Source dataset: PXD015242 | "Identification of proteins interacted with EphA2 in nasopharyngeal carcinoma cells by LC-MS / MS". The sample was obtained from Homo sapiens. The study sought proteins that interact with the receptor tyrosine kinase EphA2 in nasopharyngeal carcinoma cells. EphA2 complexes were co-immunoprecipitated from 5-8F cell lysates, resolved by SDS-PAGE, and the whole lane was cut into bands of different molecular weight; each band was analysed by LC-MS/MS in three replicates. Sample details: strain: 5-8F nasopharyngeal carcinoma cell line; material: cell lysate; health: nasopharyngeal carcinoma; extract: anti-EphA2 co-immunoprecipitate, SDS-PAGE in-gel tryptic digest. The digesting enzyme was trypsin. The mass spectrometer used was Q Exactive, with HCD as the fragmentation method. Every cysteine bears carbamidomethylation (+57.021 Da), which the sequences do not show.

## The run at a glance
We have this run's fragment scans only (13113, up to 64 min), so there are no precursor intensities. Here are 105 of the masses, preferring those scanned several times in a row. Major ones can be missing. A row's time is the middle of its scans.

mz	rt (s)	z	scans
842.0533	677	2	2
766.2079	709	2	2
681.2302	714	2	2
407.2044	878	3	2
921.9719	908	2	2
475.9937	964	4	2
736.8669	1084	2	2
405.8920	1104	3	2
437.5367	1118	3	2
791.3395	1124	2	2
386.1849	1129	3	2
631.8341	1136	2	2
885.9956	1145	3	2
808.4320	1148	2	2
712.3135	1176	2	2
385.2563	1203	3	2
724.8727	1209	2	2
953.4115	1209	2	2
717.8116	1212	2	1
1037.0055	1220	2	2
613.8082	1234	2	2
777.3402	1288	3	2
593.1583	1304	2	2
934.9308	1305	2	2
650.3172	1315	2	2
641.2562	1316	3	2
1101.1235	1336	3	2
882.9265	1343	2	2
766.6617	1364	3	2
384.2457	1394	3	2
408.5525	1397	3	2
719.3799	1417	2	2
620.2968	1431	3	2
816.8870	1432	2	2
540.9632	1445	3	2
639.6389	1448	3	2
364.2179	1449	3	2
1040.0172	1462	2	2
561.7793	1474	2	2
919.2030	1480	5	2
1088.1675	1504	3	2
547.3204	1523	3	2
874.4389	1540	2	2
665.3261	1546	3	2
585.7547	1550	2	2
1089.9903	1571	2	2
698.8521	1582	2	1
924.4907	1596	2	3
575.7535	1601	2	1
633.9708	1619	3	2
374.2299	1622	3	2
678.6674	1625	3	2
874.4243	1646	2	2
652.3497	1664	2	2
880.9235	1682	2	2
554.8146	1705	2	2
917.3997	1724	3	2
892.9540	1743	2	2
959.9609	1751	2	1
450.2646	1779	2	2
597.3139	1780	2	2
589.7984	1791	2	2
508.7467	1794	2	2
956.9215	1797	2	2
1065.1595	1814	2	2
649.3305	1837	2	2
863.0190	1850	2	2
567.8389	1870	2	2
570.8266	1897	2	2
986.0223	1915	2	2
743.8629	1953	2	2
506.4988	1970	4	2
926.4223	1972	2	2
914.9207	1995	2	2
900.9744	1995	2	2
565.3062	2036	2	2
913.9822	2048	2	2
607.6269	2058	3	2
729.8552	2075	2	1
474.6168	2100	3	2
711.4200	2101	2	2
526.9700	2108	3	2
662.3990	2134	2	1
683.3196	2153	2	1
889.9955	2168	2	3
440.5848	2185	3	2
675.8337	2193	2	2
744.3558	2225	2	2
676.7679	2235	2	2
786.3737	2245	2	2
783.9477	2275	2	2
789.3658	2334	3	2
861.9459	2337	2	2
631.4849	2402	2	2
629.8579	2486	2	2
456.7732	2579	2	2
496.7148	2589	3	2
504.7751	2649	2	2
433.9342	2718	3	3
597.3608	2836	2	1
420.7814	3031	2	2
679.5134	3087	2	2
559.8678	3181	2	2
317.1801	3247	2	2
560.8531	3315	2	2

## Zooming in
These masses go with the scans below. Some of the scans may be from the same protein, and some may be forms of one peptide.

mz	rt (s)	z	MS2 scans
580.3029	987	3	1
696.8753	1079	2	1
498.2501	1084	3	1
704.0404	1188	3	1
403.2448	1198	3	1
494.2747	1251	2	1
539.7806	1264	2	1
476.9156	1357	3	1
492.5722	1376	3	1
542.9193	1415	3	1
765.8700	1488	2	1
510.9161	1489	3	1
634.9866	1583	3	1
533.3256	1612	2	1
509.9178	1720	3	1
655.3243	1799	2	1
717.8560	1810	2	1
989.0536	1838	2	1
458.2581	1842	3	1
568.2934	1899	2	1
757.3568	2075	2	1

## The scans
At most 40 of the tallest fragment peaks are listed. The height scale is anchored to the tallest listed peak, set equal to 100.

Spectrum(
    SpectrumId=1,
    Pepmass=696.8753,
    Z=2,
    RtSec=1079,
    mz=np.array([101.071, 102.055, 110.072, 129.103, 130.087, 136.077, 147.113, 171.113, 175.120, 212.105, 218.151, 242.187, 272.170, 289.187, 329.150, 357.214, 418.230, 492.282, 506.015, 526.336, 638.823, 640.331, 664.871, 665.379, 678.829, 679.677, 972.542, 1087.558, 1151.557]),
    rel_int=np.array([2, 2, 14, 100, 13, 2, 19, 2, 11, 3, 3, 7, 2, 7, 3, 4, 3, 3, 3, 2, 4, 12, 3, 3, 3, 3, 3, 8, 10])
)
Possible sequences:
1) LKDGSTM[Oxidation]LIEAAK, 99%
Source protein: Ankyrin repeat domain-containing protein 17 (ANKRD17, O75179) (or a close relative)
Fragment matches: 102.055 = immonium E; 129.103 = y1-H2O; 130.087 = y1-NH3; 147.113 = y1; 218.151 = y2; 242.187 = b2; 289.187 = y3; 357.214 = b3; 418.230 = y4; 640.331 = y12++; 664.871 = parent-CH4SO++; 972.542 = y10-CH4SO; 1087.558 = y11-CH4SO; 1151.557 = y11

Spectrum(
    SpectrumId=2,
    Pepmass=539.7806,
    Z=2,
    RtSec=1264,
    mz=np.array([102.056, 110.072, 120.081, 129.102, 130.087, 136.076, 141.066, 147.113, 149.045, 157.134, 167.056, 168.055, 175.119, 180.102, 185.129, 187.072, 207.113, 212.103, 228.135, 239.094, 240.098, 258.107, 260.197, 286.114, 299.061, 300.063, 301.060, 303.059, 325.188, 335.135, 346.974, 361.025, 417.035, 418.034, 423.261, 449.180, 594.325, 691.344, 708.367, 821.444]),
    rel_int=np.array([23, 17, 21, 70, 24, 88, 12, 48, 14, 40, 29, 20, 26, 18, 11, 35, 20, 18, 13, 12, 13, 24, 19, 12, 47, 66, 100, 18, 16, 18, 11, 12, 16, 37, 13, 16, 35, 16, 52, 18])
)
Possible sequences:
1) EGALNGNYLK, 99%
Source protein: Formin-binding protein 4 (FNBP4, Q8N3X1)
Fragment matches: 102.056 = a1; 129.102 = y1-H2O; 130.087 = y1-NH3; 136.076 = immonium Y; 147.113 = y1; 187.072 = b2; 240.098 = b3-H2O; 258.107 = b3; 260.197 = y2; 286.114 = int(NGN); 335.135 = int(GNY); 423.261 = y3; 449.180 = int(NGNY); 594.325 = y5; 691.344 = y6-NH3; 708.367 = y6; 821.444 = y7

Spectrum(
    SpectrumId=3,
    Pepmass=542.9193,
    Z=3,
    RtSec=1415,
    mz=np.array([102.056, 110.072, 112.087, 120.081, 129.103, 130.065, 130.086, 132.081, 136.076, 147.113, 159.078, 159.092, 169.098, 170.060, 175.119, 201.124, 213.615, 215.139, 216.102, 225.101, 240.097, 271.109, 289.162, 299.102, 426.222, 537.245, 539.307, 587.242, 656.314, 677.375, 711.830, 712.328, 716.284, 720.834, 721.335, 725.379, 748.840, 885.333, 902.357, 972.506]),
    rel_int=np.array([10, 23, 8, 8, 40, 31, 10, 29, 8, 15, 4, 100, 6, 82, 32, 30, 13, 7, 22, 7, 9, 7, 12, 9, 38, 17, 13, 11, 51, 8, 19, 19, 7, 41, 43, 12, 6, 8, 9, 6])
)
Possible sequences:
1) WEAERDDWLHNR, 99%
Source protein: CCAAT/enhancer-binding protein zeta (CEBPZ, Q03701)
Fragment matches: 102.056 = immonium E; 110.072 = immonium H; 112.087 = immonium R-NH3; 159.092 = immonium W; 175.119 = y1; 213.615 = y3++; 289.162 = y2; 426.222 = y3; 537.245 = parent-NH3+++; 539.307 = y4; 656.314 = y10++; 711.830 = y11-H2O++; 712.328 = y11-NH3++; 720.834 = y11++; 721.335 = y11++ 13C; 725.379 = y5; 885.333 = b7-NH3; 902.357 = b7

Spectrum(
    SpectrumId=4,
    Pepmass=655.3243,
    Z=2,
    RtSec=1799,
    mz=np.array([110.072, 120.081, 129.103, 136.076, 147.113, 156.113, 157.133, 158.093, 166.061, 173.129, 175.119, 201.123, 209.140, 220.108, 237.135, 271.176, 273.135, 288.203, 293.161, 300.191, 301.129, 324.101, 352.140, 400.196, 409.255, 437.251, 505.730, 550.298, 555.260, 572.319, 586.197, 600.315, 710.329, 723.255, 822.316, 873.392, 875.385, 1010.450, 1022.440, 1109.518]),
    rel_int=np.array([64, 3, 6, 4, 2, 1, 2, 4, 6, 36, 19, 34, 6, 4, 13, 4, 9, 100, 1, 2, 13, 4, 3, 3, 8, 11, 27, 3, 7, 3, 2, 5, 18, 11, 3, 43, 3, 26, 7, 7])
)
Possible sequences:
1) SLVHYCFDLR, 99%
Source protein: Replication factor C subunit 1 (RFC1, P35251)
Fragment matches: 110.072 = immonium H; 120.081 = immonium F; 136.076 = immonium Y; 158.093 = y1-NH3; 173.129 = a2; 175.119 = y1; 201.123 = b2; 209.140 = int(VH-CO); 237.135 = int(VH); 271.176 = y2-NH3; 273.135 = int(HY-CO); 288.203 = y2; 300.191 = b3; 301.129 = int(HY); 324.101 = int(YC); 400.196 = int(VHY); 409.255 = a4; 437.251 = b4; 505.730 = y7++; 550.298 = y4; 555.260 = y8++; 572.319 = a5; 586.197 = int(YCFD); 600.315 = b5; 710.329 = y5; 873.392 = y6; 1010.450 = y7; 1022.440 = b8; 1109.518 = y8

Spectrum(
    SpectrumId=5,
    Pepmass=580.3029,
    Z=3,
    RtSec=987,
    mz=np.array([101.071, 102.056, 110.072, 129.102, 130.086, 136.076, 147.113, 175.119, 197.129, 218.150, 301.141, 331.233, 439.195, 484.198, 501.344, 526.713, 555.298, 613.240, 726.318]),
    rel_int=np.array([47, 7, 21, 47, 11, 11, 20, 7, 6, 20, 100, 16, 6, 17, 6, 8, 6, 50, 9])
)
Possible sequences:
1) HM[Oxidation]QAELQQQQAVLAK, 99%
Source protein: Sperm-associated antigen 5 (SPAG5, Q96R06)
Fragment matches: 101.071 = immonium Q; 102.056 = immonium E; 110.072 = immonium H; 129.102 = y1-H2O; 130.086 = y1-NH3; 147.113 = y1; 218.150 = y2; 331.233 = y3; 484.198 = b4; 501.344 = y5; 613.240 = b5; 726.318 = b6

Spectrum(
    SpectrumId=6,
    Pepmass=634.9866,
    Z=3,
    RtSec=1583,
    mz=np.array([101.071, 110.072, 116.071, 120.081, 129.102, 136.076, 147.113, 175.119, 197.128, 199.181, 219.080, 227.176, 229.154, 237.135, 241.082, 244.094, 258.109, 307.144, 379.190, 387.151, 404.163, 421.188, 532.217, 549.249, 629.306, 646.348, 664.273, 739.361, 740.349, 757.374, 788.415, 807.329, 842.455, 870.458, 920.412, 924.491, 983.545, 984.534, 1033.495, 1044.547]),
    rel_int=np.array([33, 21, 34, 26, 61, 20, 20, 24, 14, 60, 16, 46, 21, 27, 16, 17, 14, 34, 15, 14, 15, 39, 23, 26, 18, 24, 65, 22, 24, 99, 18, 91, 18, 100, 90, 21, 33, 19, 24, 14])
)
Possible sequences: no reliable match

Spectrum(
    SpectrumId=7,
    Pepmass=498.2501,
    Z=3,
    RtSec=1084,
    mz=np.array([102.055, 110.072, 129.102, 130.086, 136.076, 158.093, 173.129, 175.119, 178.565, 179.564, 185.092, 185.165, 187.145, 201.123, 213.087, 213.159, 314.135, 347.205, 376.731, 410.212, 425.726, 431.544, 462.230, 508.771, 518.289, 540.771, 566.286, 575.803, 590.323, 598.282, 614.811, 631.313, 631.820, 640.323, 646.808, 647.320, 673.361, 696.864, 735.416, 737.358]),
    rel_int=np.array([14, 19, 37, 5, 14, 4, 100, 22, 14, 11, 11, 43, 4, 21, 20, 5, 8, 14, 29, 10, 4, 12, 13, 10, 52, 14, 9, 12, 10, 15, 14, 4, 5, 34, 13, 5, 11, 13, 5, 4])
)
Possible sequences:
1) SLPDTELM[Oxidation]KDTAR, 99%
Source protein: Proliferation marker protein Ki-67 (MKI67, P46013)
Fragment matches: 102.055 = immonium E; 158.093 = y1-NH3; 173.129 = a2; 175.119 = y1; 201.123 = b2; 314.135 = int(PDT); 347.205 = y3; 425.726 = y7++; 431.544 = y11+++; 462.230 = y4; 508.771 = y9-CH4SO++; 540.771 = y9++; 566.286 = y10-CH4SO++; 590.323 = y5; 598.282 = y10++; 614.811 = y11-CH4SO++; 646.808 = y11++; 673.361 = y6-CH4SO; 737.358 = y6

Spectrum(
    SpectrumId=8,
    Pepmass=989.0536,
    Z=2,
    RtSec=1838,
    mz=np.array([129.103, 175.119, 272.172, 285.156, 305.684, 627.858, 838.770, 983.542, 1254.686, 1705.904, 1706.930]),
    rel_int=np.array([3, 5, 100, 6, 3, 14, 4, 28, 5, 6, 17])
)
Possible sequences:
1) AVNIPLDPLPGHPLRDPR, 60%
2) anything else, 40%
Source protein: Zinc finger CCCH domain-containing protein 4 (ZC3H4, Q9UPT8), if the peptide is right
Fragment matches: 175.119 = y1; 272.172 = y2; 285.156 = b3; 627.858 = y11++

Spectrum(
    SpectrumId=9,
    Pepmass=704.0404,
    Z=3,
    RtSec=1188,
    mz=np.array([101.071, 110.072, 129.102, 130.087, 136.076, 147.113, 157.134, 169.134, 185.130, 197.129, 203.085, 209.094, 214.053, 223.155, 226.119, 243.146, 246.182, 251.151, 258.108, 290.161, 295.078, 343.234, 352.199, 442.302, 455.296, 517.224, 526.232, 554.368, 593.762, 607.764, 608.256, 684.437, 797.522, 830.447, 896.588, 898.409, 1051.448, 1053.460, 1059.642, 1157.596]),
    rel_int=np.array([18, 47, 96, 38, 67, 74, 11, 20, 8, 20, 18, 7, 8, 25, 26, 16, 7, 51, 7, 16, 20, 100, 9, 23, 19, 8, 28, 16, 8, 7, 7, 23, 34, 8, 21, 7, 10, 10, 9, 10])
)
Possible sequences:
1) M[Oxidation]M[Oxidation]SKPQTSGAYVLNKVPVK, 99%
Source protein: RNA-binding protein 27 (RBM27, Q9P2N5)
Fragment matches: 101.071 = immonium Q; 129.102 = y1-H2O; 130.087 = y1-NH3; 136.076 = immonium Y; 147.113 = y1; 169.134 = int(VP-CO); 197.129 = int(VP); 226.119 = int(PQ); 243.146 = int(NK); 246.182 = y2; 295.078 = b2; 343.234 = y3; 442.302 = y4; 455.296 = int(VLNK); 517.224 = b10-H2O++; 526.232 = b10++; 607.764 = b11++; 684.437 = y6; 797.522 = y7; 896.588 = y8; 1051.448 = b10; 1059.642 = y9

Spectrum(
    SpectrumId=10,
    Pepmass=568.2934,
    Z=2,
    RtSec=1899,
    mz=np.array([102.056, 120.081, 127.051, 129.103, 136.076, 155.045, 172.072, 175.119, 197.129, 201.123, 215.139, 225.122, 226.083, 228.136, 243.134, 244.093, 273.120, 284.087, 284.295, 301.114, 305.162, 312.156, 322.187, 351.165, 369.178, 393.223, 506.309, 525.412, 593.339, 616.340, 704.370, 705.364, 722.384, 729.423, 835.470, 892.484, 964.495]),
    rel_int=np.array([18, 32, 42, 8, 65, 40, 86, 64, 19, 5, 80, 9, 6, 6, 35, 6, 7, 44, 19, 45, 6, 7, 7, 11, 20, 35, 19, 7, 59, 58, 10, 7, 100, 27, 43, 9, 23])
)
Possible sequences:
1) GNELESIAFR, 99%
Source protein: Telomerase-binding protein EST1A (SMG6, Q86US8)
Fragment matches: 102.056 = immonium E; 120.081 = immonium F; 155.045 = b2-NH3; 172.072 = b2; 175.119 = y1; 201.123 = int(SI); 215.139 = int(EL-CO); 225.122 = int(EL-H2O); 226.083 = int(NE-H2O); 243.134 = int(EL); 244.093 = int(NE); 273.120 = a3; 284.087 = b3-NH3; 301.114 = b3; 305.162 = y2-NH3; 322.187 = y2; 393.223 = y3; 506.309 = y4; 593.339 = y5; 704.370 = y6-H2O; 705.364 = y6-NH3; 722.384 = y6; 835.470 = y7

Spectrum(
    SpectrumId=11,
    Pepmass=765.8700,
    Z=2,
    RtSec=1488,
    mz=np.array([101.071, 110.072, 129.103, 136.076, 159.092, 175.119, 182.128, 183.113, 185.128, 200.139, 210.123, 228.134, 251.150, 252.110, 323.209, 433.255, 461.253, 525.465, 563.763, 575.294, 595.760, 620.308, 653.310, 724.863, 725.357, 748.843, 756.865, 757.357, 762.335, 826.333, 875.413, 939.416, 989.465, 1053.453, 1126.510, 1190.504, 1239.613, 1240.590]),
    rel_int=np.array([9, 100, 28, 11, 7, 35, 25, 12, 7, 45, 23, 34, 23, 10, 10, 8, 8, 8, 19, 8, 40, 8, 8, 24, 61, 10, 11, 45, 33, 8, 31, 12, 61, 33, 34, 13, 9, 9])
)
Possible sequences:
1) QVLHNLSM[Oxidation]WCAR, 99%
Source protein: Replication factor C subunit 1 (RFC1, P35251)
Fragment matches: 101.071 = a1; 110.072 = immonium H; 159.092 = immonium W; 175.119 = y1; 200.139 = a2; 210.123 = b2-H2O; 228.134 = b2; 251.150 = int(LH); 252.110 = int(HN); 323.209 = b3-H2O; 461.253 = b4-NH3; 563.763 = y9-CH4SO++; 575.294 = b5-NH3; 595.760 = y9++; 756.865 = parent-H2O++; 757.357 = parent-NH3++; 762.335 = y6-CH4SO; 826.333 = y6; 875.413 = y7-CH4SO; 939.416 = y7; 989.465 = y8-CH4SO; 1053.453 = y8

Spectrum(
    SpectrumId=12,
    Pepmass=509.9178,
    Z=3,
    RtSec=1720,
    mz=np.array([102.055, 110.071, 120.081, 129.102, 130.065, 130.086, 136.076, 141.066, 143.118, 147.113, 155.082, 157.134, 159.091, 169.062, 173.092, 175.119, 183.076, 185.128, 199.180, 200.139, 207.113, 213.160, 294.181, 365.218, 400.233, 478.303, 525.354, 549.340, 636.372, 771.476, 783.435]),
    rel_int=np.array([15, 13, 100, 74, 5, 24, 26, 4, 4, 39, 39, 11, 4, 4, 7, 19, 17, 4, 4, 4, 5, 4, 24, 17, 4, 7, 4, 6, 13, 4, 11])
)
Possible sequences: none found

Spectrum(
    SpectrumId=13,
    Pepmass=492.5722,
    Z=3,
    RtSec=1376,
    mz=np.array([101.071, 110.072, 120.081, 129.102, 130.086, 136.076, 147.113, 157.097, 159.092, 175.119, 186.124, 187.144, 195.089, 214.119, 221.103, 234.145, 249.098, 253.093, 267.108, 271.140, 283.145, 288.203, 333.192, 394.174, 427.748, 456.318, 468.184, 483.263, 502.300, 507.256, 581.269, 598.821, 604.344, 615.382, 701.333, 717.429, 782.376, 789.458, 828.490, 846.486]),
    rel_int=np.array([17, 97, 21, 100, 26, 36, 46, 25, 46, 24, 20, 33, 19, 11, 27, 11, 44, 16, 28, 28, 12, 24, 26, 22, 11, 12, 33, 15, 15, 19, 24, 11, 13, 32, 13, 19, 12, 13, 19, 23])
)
Possible sequences:
1) SQHDILQM[Oxidation]ICSK, 99%
Source protein: Proliferation marker protein Ki-67 (MKI67, P46013)
Fragment matches: 101.071 = immonium Q; 110.072 = immonium H; 129.102 = y1-H2O; 130.086 = y1-NH3; 147.113 = y1; 234.145 = y2; 394.174 = y3; 468.184 = b4; 507.256 = y4; 581.269 = b5

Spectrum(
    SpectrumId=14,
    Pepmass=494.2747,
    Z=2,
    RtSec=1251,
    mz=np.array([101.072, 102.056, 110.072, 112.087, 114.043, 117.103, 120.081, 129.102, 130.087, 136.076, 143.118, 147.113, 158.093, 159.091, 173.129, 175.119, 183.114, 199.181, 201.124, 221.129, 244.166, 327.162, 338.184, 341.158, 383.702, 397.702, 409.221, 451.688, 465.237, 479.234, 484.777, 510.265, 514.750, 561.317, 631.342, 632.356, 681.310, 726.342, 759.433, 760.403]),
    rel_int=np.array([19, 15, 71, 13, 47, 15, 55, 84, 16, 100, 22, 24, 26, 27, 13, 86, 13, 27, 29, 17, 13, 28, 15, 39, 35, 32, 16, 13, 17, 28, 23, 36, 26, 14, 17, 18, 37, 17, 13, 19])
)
Possible sequences:
1) LNQALCLR, 98%
Source protein: Sperm-associated antigen 5 (SPAG5, Q96R06)
Fragment matches: 101.072 = immonium Q; 112.087 = immonium R-NH3; 158.093 = y1-NH3; 175.119 = y1; 338.184 = b3-H2O; 409.221 = b4-H2O; 561.317 = y4; 632.356 = y5; 760.403 = y6

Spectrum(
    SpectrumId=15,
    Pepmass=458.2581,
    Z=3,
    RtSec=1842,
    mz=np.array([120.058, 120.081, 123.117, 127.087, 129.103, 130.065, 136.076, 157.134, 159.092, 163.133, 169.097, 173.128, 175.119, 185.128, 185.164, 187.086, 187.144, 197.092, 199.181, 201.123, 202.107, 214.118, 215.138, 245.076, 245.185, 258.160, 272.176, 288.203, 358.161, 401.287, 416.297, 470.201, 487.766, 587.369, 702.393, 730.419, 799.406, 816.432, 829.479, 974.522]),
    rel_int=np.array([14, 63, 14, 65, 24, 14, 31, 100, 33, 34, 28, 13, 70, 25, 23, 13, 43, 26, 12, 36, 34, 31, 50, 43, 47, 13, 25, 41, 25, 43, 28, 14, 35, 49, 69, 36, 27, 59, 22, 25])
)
Possible sequences:
1) VWLSQEVDKLR, 90%
Source protein: Sperm-associated antigen 5 (SPAG5, Q96R06)
Fragment matches: 159.092 = immonium W; 175.119 = y1; 258.160 = a2; 288.203 = y2; 416.297 = y3; 487.766 = y8++; 974.522 = y8

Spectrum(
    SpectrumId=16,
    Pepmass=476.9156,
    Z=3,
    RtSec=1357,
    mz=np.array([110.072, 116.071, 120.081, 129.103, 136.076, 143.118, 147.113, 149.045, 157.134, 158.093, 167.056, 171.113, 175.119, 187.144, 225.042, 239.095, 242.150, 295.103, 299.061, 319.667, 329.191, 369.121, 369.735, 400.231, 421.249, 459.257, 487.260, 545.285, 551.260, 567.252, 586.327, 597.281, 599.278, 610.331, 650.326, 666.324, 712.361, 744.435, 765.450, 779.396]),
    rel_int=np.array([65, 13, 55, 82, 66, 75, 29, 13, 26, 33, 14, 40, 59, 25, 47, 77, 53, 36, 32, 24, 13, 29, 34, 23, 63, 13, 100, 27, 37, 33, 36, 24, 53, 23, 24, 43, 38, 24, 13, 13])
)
Possible sequences:
1) TDVHNVLVSAAM[Oxidation]R, 90%
Source protein: Chimeric ERCC6-PGBD3 protein (ERCC6, P0DP91) (or a close relative)
Fragment matches: 110.072 = immonium H; 158.093 = y1-NH3; 175.119 = y1; 329.191 = y3-CH4SO; 400.231 = y4-CH4SO; 487.260 = y5-CH4SO; 545.285 = b11-H2O++; 551.260 = y5; 567.252 = b5; 586.327 = y6-CH4SO; 650.326 = y6; 666.324 = b6; 779.396 = b7

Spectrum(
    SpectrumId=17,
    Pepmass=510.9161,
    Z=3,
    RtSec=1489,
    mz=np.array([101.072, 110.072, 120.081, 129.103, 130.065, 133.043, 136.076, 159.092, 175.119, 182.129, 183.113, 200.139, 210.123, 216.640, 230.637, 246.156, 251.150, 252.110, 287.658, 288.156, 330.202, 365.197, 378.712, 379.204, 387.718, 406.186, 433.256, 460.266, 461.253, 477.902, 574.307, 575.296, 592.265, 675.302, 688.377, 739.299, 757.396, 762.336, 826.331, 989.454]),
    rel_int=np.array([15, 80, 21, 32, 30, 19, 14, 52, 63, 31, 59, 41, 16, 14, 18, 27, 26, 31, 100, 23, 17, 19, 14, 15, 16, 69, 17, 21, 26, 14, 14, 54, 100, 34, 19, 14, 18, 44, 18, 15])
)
Possible sequences:
1) QVLHNLSM[Oxidation]WCAR, 99%
Source protein: Replication factor C subunit 1 (RFC1, P35251)
Fragment matches: 101.072 = a1; 110.072 = immonium H; 133.043 = immonium C(cam); 159.092 = immonium W; 175.119 = y1; 200.139 = a2; 210.123 = b2-H2O; 230.637 = b4-H2O++; 246.156 = y2; 251.150 = int(LH); 252.110 = int(HN); 287.658 = b5-H2O++; 387.718 = b7-H2O++; 406.186 = y3; 460.266 = b4-H2O; 461.253 = b4-NH3; 574.307 = b5-H2O; 575.296 = b5-NH3; 592.265 = y4; 675.302 = y5-CH4SO; 688.377 = b6-NH3; 739.299 = y5; 762.336 = y6-CH4SO; 826.331 = y6; 989.454 = y8-CH4SO

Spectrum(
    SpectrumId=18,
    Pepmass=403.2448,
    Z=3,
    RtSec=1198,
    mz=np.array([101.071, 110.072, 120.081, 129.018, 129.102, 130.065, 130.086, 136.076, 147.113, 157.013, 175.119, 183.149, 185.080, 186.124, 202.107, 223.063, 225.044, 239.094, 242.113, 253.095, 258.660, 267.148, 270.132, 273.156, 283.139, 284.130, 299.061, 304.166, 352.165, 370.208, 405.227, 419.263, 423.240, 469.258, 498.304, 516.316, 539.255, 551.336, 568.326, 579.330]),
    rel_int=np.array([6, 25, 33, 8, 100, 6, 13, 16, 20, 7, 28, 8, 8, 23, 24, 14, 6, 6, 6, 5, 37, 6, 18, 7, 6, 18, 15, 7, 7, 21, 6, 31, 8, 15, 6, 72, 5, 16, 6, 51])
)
Possible sequences:
1) KFFGVIPSGKK, 99%
Source protein: Replication factor C subunit 1 (RFC1, P35251)
Fragment matches: 120.081 = immonium F; 129.102 = y1-H2O; 130.086 = y1-NH3; 147.113 = y1; 242.113 = int(PSG); 258.660 = y5++; 273.156 = int(SGK); 304.166 = int(FGV); 352.165 = int(FFG); 370.208 = int(PSGK); 405.227 = b3-H2O; 419.263 = y4; 423.240 = b3; 498.304 = y5-H2O; 516.316 = y5; 551.336 = a5; 579.330 = b5

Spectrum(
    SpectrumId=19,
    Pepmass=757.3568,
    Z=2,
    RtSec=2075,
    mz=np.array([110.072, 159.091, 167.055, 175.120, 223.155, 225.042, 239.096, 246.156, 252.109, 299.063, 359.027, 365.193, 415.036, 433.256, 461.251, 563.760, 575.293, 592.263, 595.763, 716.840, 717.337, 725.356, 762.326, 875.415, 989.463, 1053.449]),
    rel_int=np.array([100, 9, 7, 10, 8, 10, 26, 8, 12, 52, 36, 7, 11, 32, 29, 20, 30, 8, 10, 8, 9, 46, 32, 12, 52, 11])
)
Relative to scan 11, this peptide measures about 17.03 Da lighter. Shared peaks include that scan's y1, y8 and y9++.
Possible sequences:
1) [Gln->pyro-Glu]-QVLHNLSM[Oxidation]WCAR, 99%
Source protein: Replication factor C subunit 1 (RFC1, P35251)
Fragment matches: 110.072 = immonium H; 159.091 = immonium W; 175.120 = y1; 246.156 = y2; 365.193 = int(LHN); 433.256 = a4; 461.251 = b4; 563.760 = y9-CH4SO++; 575.293 = b5; 592.263 = y4; 595.763 = y9++; 725.356 = parent-CH4SO++; 875.415 = y7-CH4SO; 989.463 = y8-CH4SO; 1053.449 = y8

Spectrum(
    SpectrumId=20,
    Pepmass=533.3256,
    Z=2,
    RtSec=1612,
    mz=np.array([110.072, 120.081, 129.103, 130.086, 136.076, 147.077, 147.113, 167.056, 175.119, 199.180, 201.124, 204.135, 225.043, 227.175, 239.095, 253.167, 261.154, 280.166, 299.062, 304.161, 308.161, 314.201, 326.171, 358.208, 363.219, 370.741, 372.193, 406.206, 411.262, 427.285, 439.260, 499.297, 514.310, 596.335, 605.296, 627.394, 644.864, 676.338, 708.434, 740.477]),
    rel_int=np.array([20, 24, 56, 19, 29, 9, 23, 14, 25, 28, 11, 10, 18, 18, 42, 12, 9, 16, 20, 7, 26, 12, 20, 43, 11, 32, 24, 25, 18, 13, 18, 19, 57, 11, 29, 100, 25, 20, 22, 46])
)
Possible sequences:
1) [Gln->pyro-Glu]-QTLLLRPGGK, 99%
Source protein: CCAAT/enhancer-binding protein zeta (CEBPZ, Q03701)
Fragment matches: 129.103 = y1-H2O; 130.086 = y1-NH3; 147.113 = y1; 199.180 = int(LL-CO); 204.135 = y2; 227.175 = int(LL); 261.154 = y3; 308.161 = b3-H2O; 314.201 = y6++; 326.171 = b3; 358.208 = y4; 370.741 = y7++; 411.262 = a4; 427.285 = y8++; 439.260 = b4; 514.310 = y5; 627.394 = y6; 708.434 = b6; 740.477 = y7

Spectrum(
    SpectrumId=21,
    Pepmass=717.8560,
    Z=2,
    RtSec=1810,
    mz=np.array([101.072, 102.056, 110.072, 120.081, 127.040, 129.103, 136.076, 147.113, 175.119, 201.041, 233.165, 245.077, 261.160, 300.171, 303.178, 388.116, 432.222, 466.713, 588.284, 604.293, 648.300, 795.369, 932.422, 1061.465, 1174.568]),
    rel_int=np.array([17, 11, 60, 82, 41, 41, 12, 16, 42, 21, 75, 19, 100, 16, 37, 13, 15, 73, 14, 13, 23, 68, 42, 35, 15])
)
Possible sequences:
1) FLLEHFTDEQR, 99%
Source protein: Condensin-2 complex subunit D3 (NCAPD3, P42695)
Fragment matches: 101.072 = immonium Q; 102.056 = immonium E; 110.072 = immonium H; 120.081 = immonium F; 175.119 = y1; 233.165 = a2; 245.077 = int(DE); 261.160 = b2; 303.178 = y2; 432.222 = y3; 466.713 = y7++; 648.300 = y5; 795.369 = y6; 932.422 = y7; 1061.465 = y8; 1174.568 = y9

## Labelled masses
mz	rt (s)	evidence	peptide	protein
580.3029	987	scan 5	HM[Oxidation]QAELQQQQAVLAK	SPAG5
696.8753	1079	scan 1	LKDGSTM[Oxidation]LIEAAK	ANKRD17 (or a close relative)
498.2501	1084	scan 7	SLPDTELM[Oxidation]KDTAR	MKI67
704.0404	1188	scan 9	M[Oxidation]M[Oxidation]SKPQTSGAYVLNKVPVK	RBM27
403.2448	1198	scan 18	KFFGVIPSGKK	RFC1
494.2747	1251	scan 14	LNQALCLR	SPAG5
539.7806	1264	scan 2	EGALNGNYLK	FNBP4
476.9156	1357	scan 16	TDVHNVLVSAAM[Oxidation]R	ERCC6 (or a close relative)
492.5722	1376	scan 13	SQHDILQM[Oxidation]ICSK	MKI67
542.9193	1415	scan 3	WEAERDDWLHNR	CEBPZ
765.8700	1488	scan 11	QVLHNLSM[Oxidation]WCAR	RFC1
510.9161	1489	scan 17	QVLHNLSM[Oxidation]WCAR	RFC1
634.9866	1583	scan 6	unknown	-
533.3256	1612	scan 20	[Gln->pyro-Glu]-QTLLLRPGGK	CEBPZ
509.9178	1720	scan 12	unknown	-
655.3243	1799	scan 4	SLVHYCFDLR	RFC1
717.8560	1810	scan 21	FLLEHFTDEQR	NCAPD3
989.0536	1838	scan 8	AVNIPLDPLPGHPLRDPR (uncertain)	ZC3H4, if the peptide is right
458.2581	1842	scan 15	VWLSQEVDKLR	SPAG5
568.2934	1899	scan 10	GNELESIAFR	SMG6
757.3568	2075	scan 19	[Gln->pyro-Glu]-QVLHNLSM[Oxidation]WCAR	RFC1

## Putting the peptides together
- Scans 3 and 20: 2 peptides of CCAAT/enhancer-binding protein zeta (CEBPZ, Q03701). These scans cover residues 173-182 and 1015-1026 of its 1054 residues.
- Scans 4, 11, 17, 18 and 19: 3 peptides of Replication factor C subunit 1 (RFC1, P35251). These scans cover residues 5-15, 762-771 and 813-824 of its 1148 residues.
- Scans 5, 14 and 15: 3 peptides of Sperm-associated antigen 5 (SPAG5, Q96R06). These scans cover residues 780-794, 1030-1037 and 1113-1123 of its 1193 residues.
- Scans 7 and 13: 2 peptides of Proliferation marker protein Ki-67 (MKI67, P46013). These scans cover residues 634-645 and 969-981 of its 3256 residues.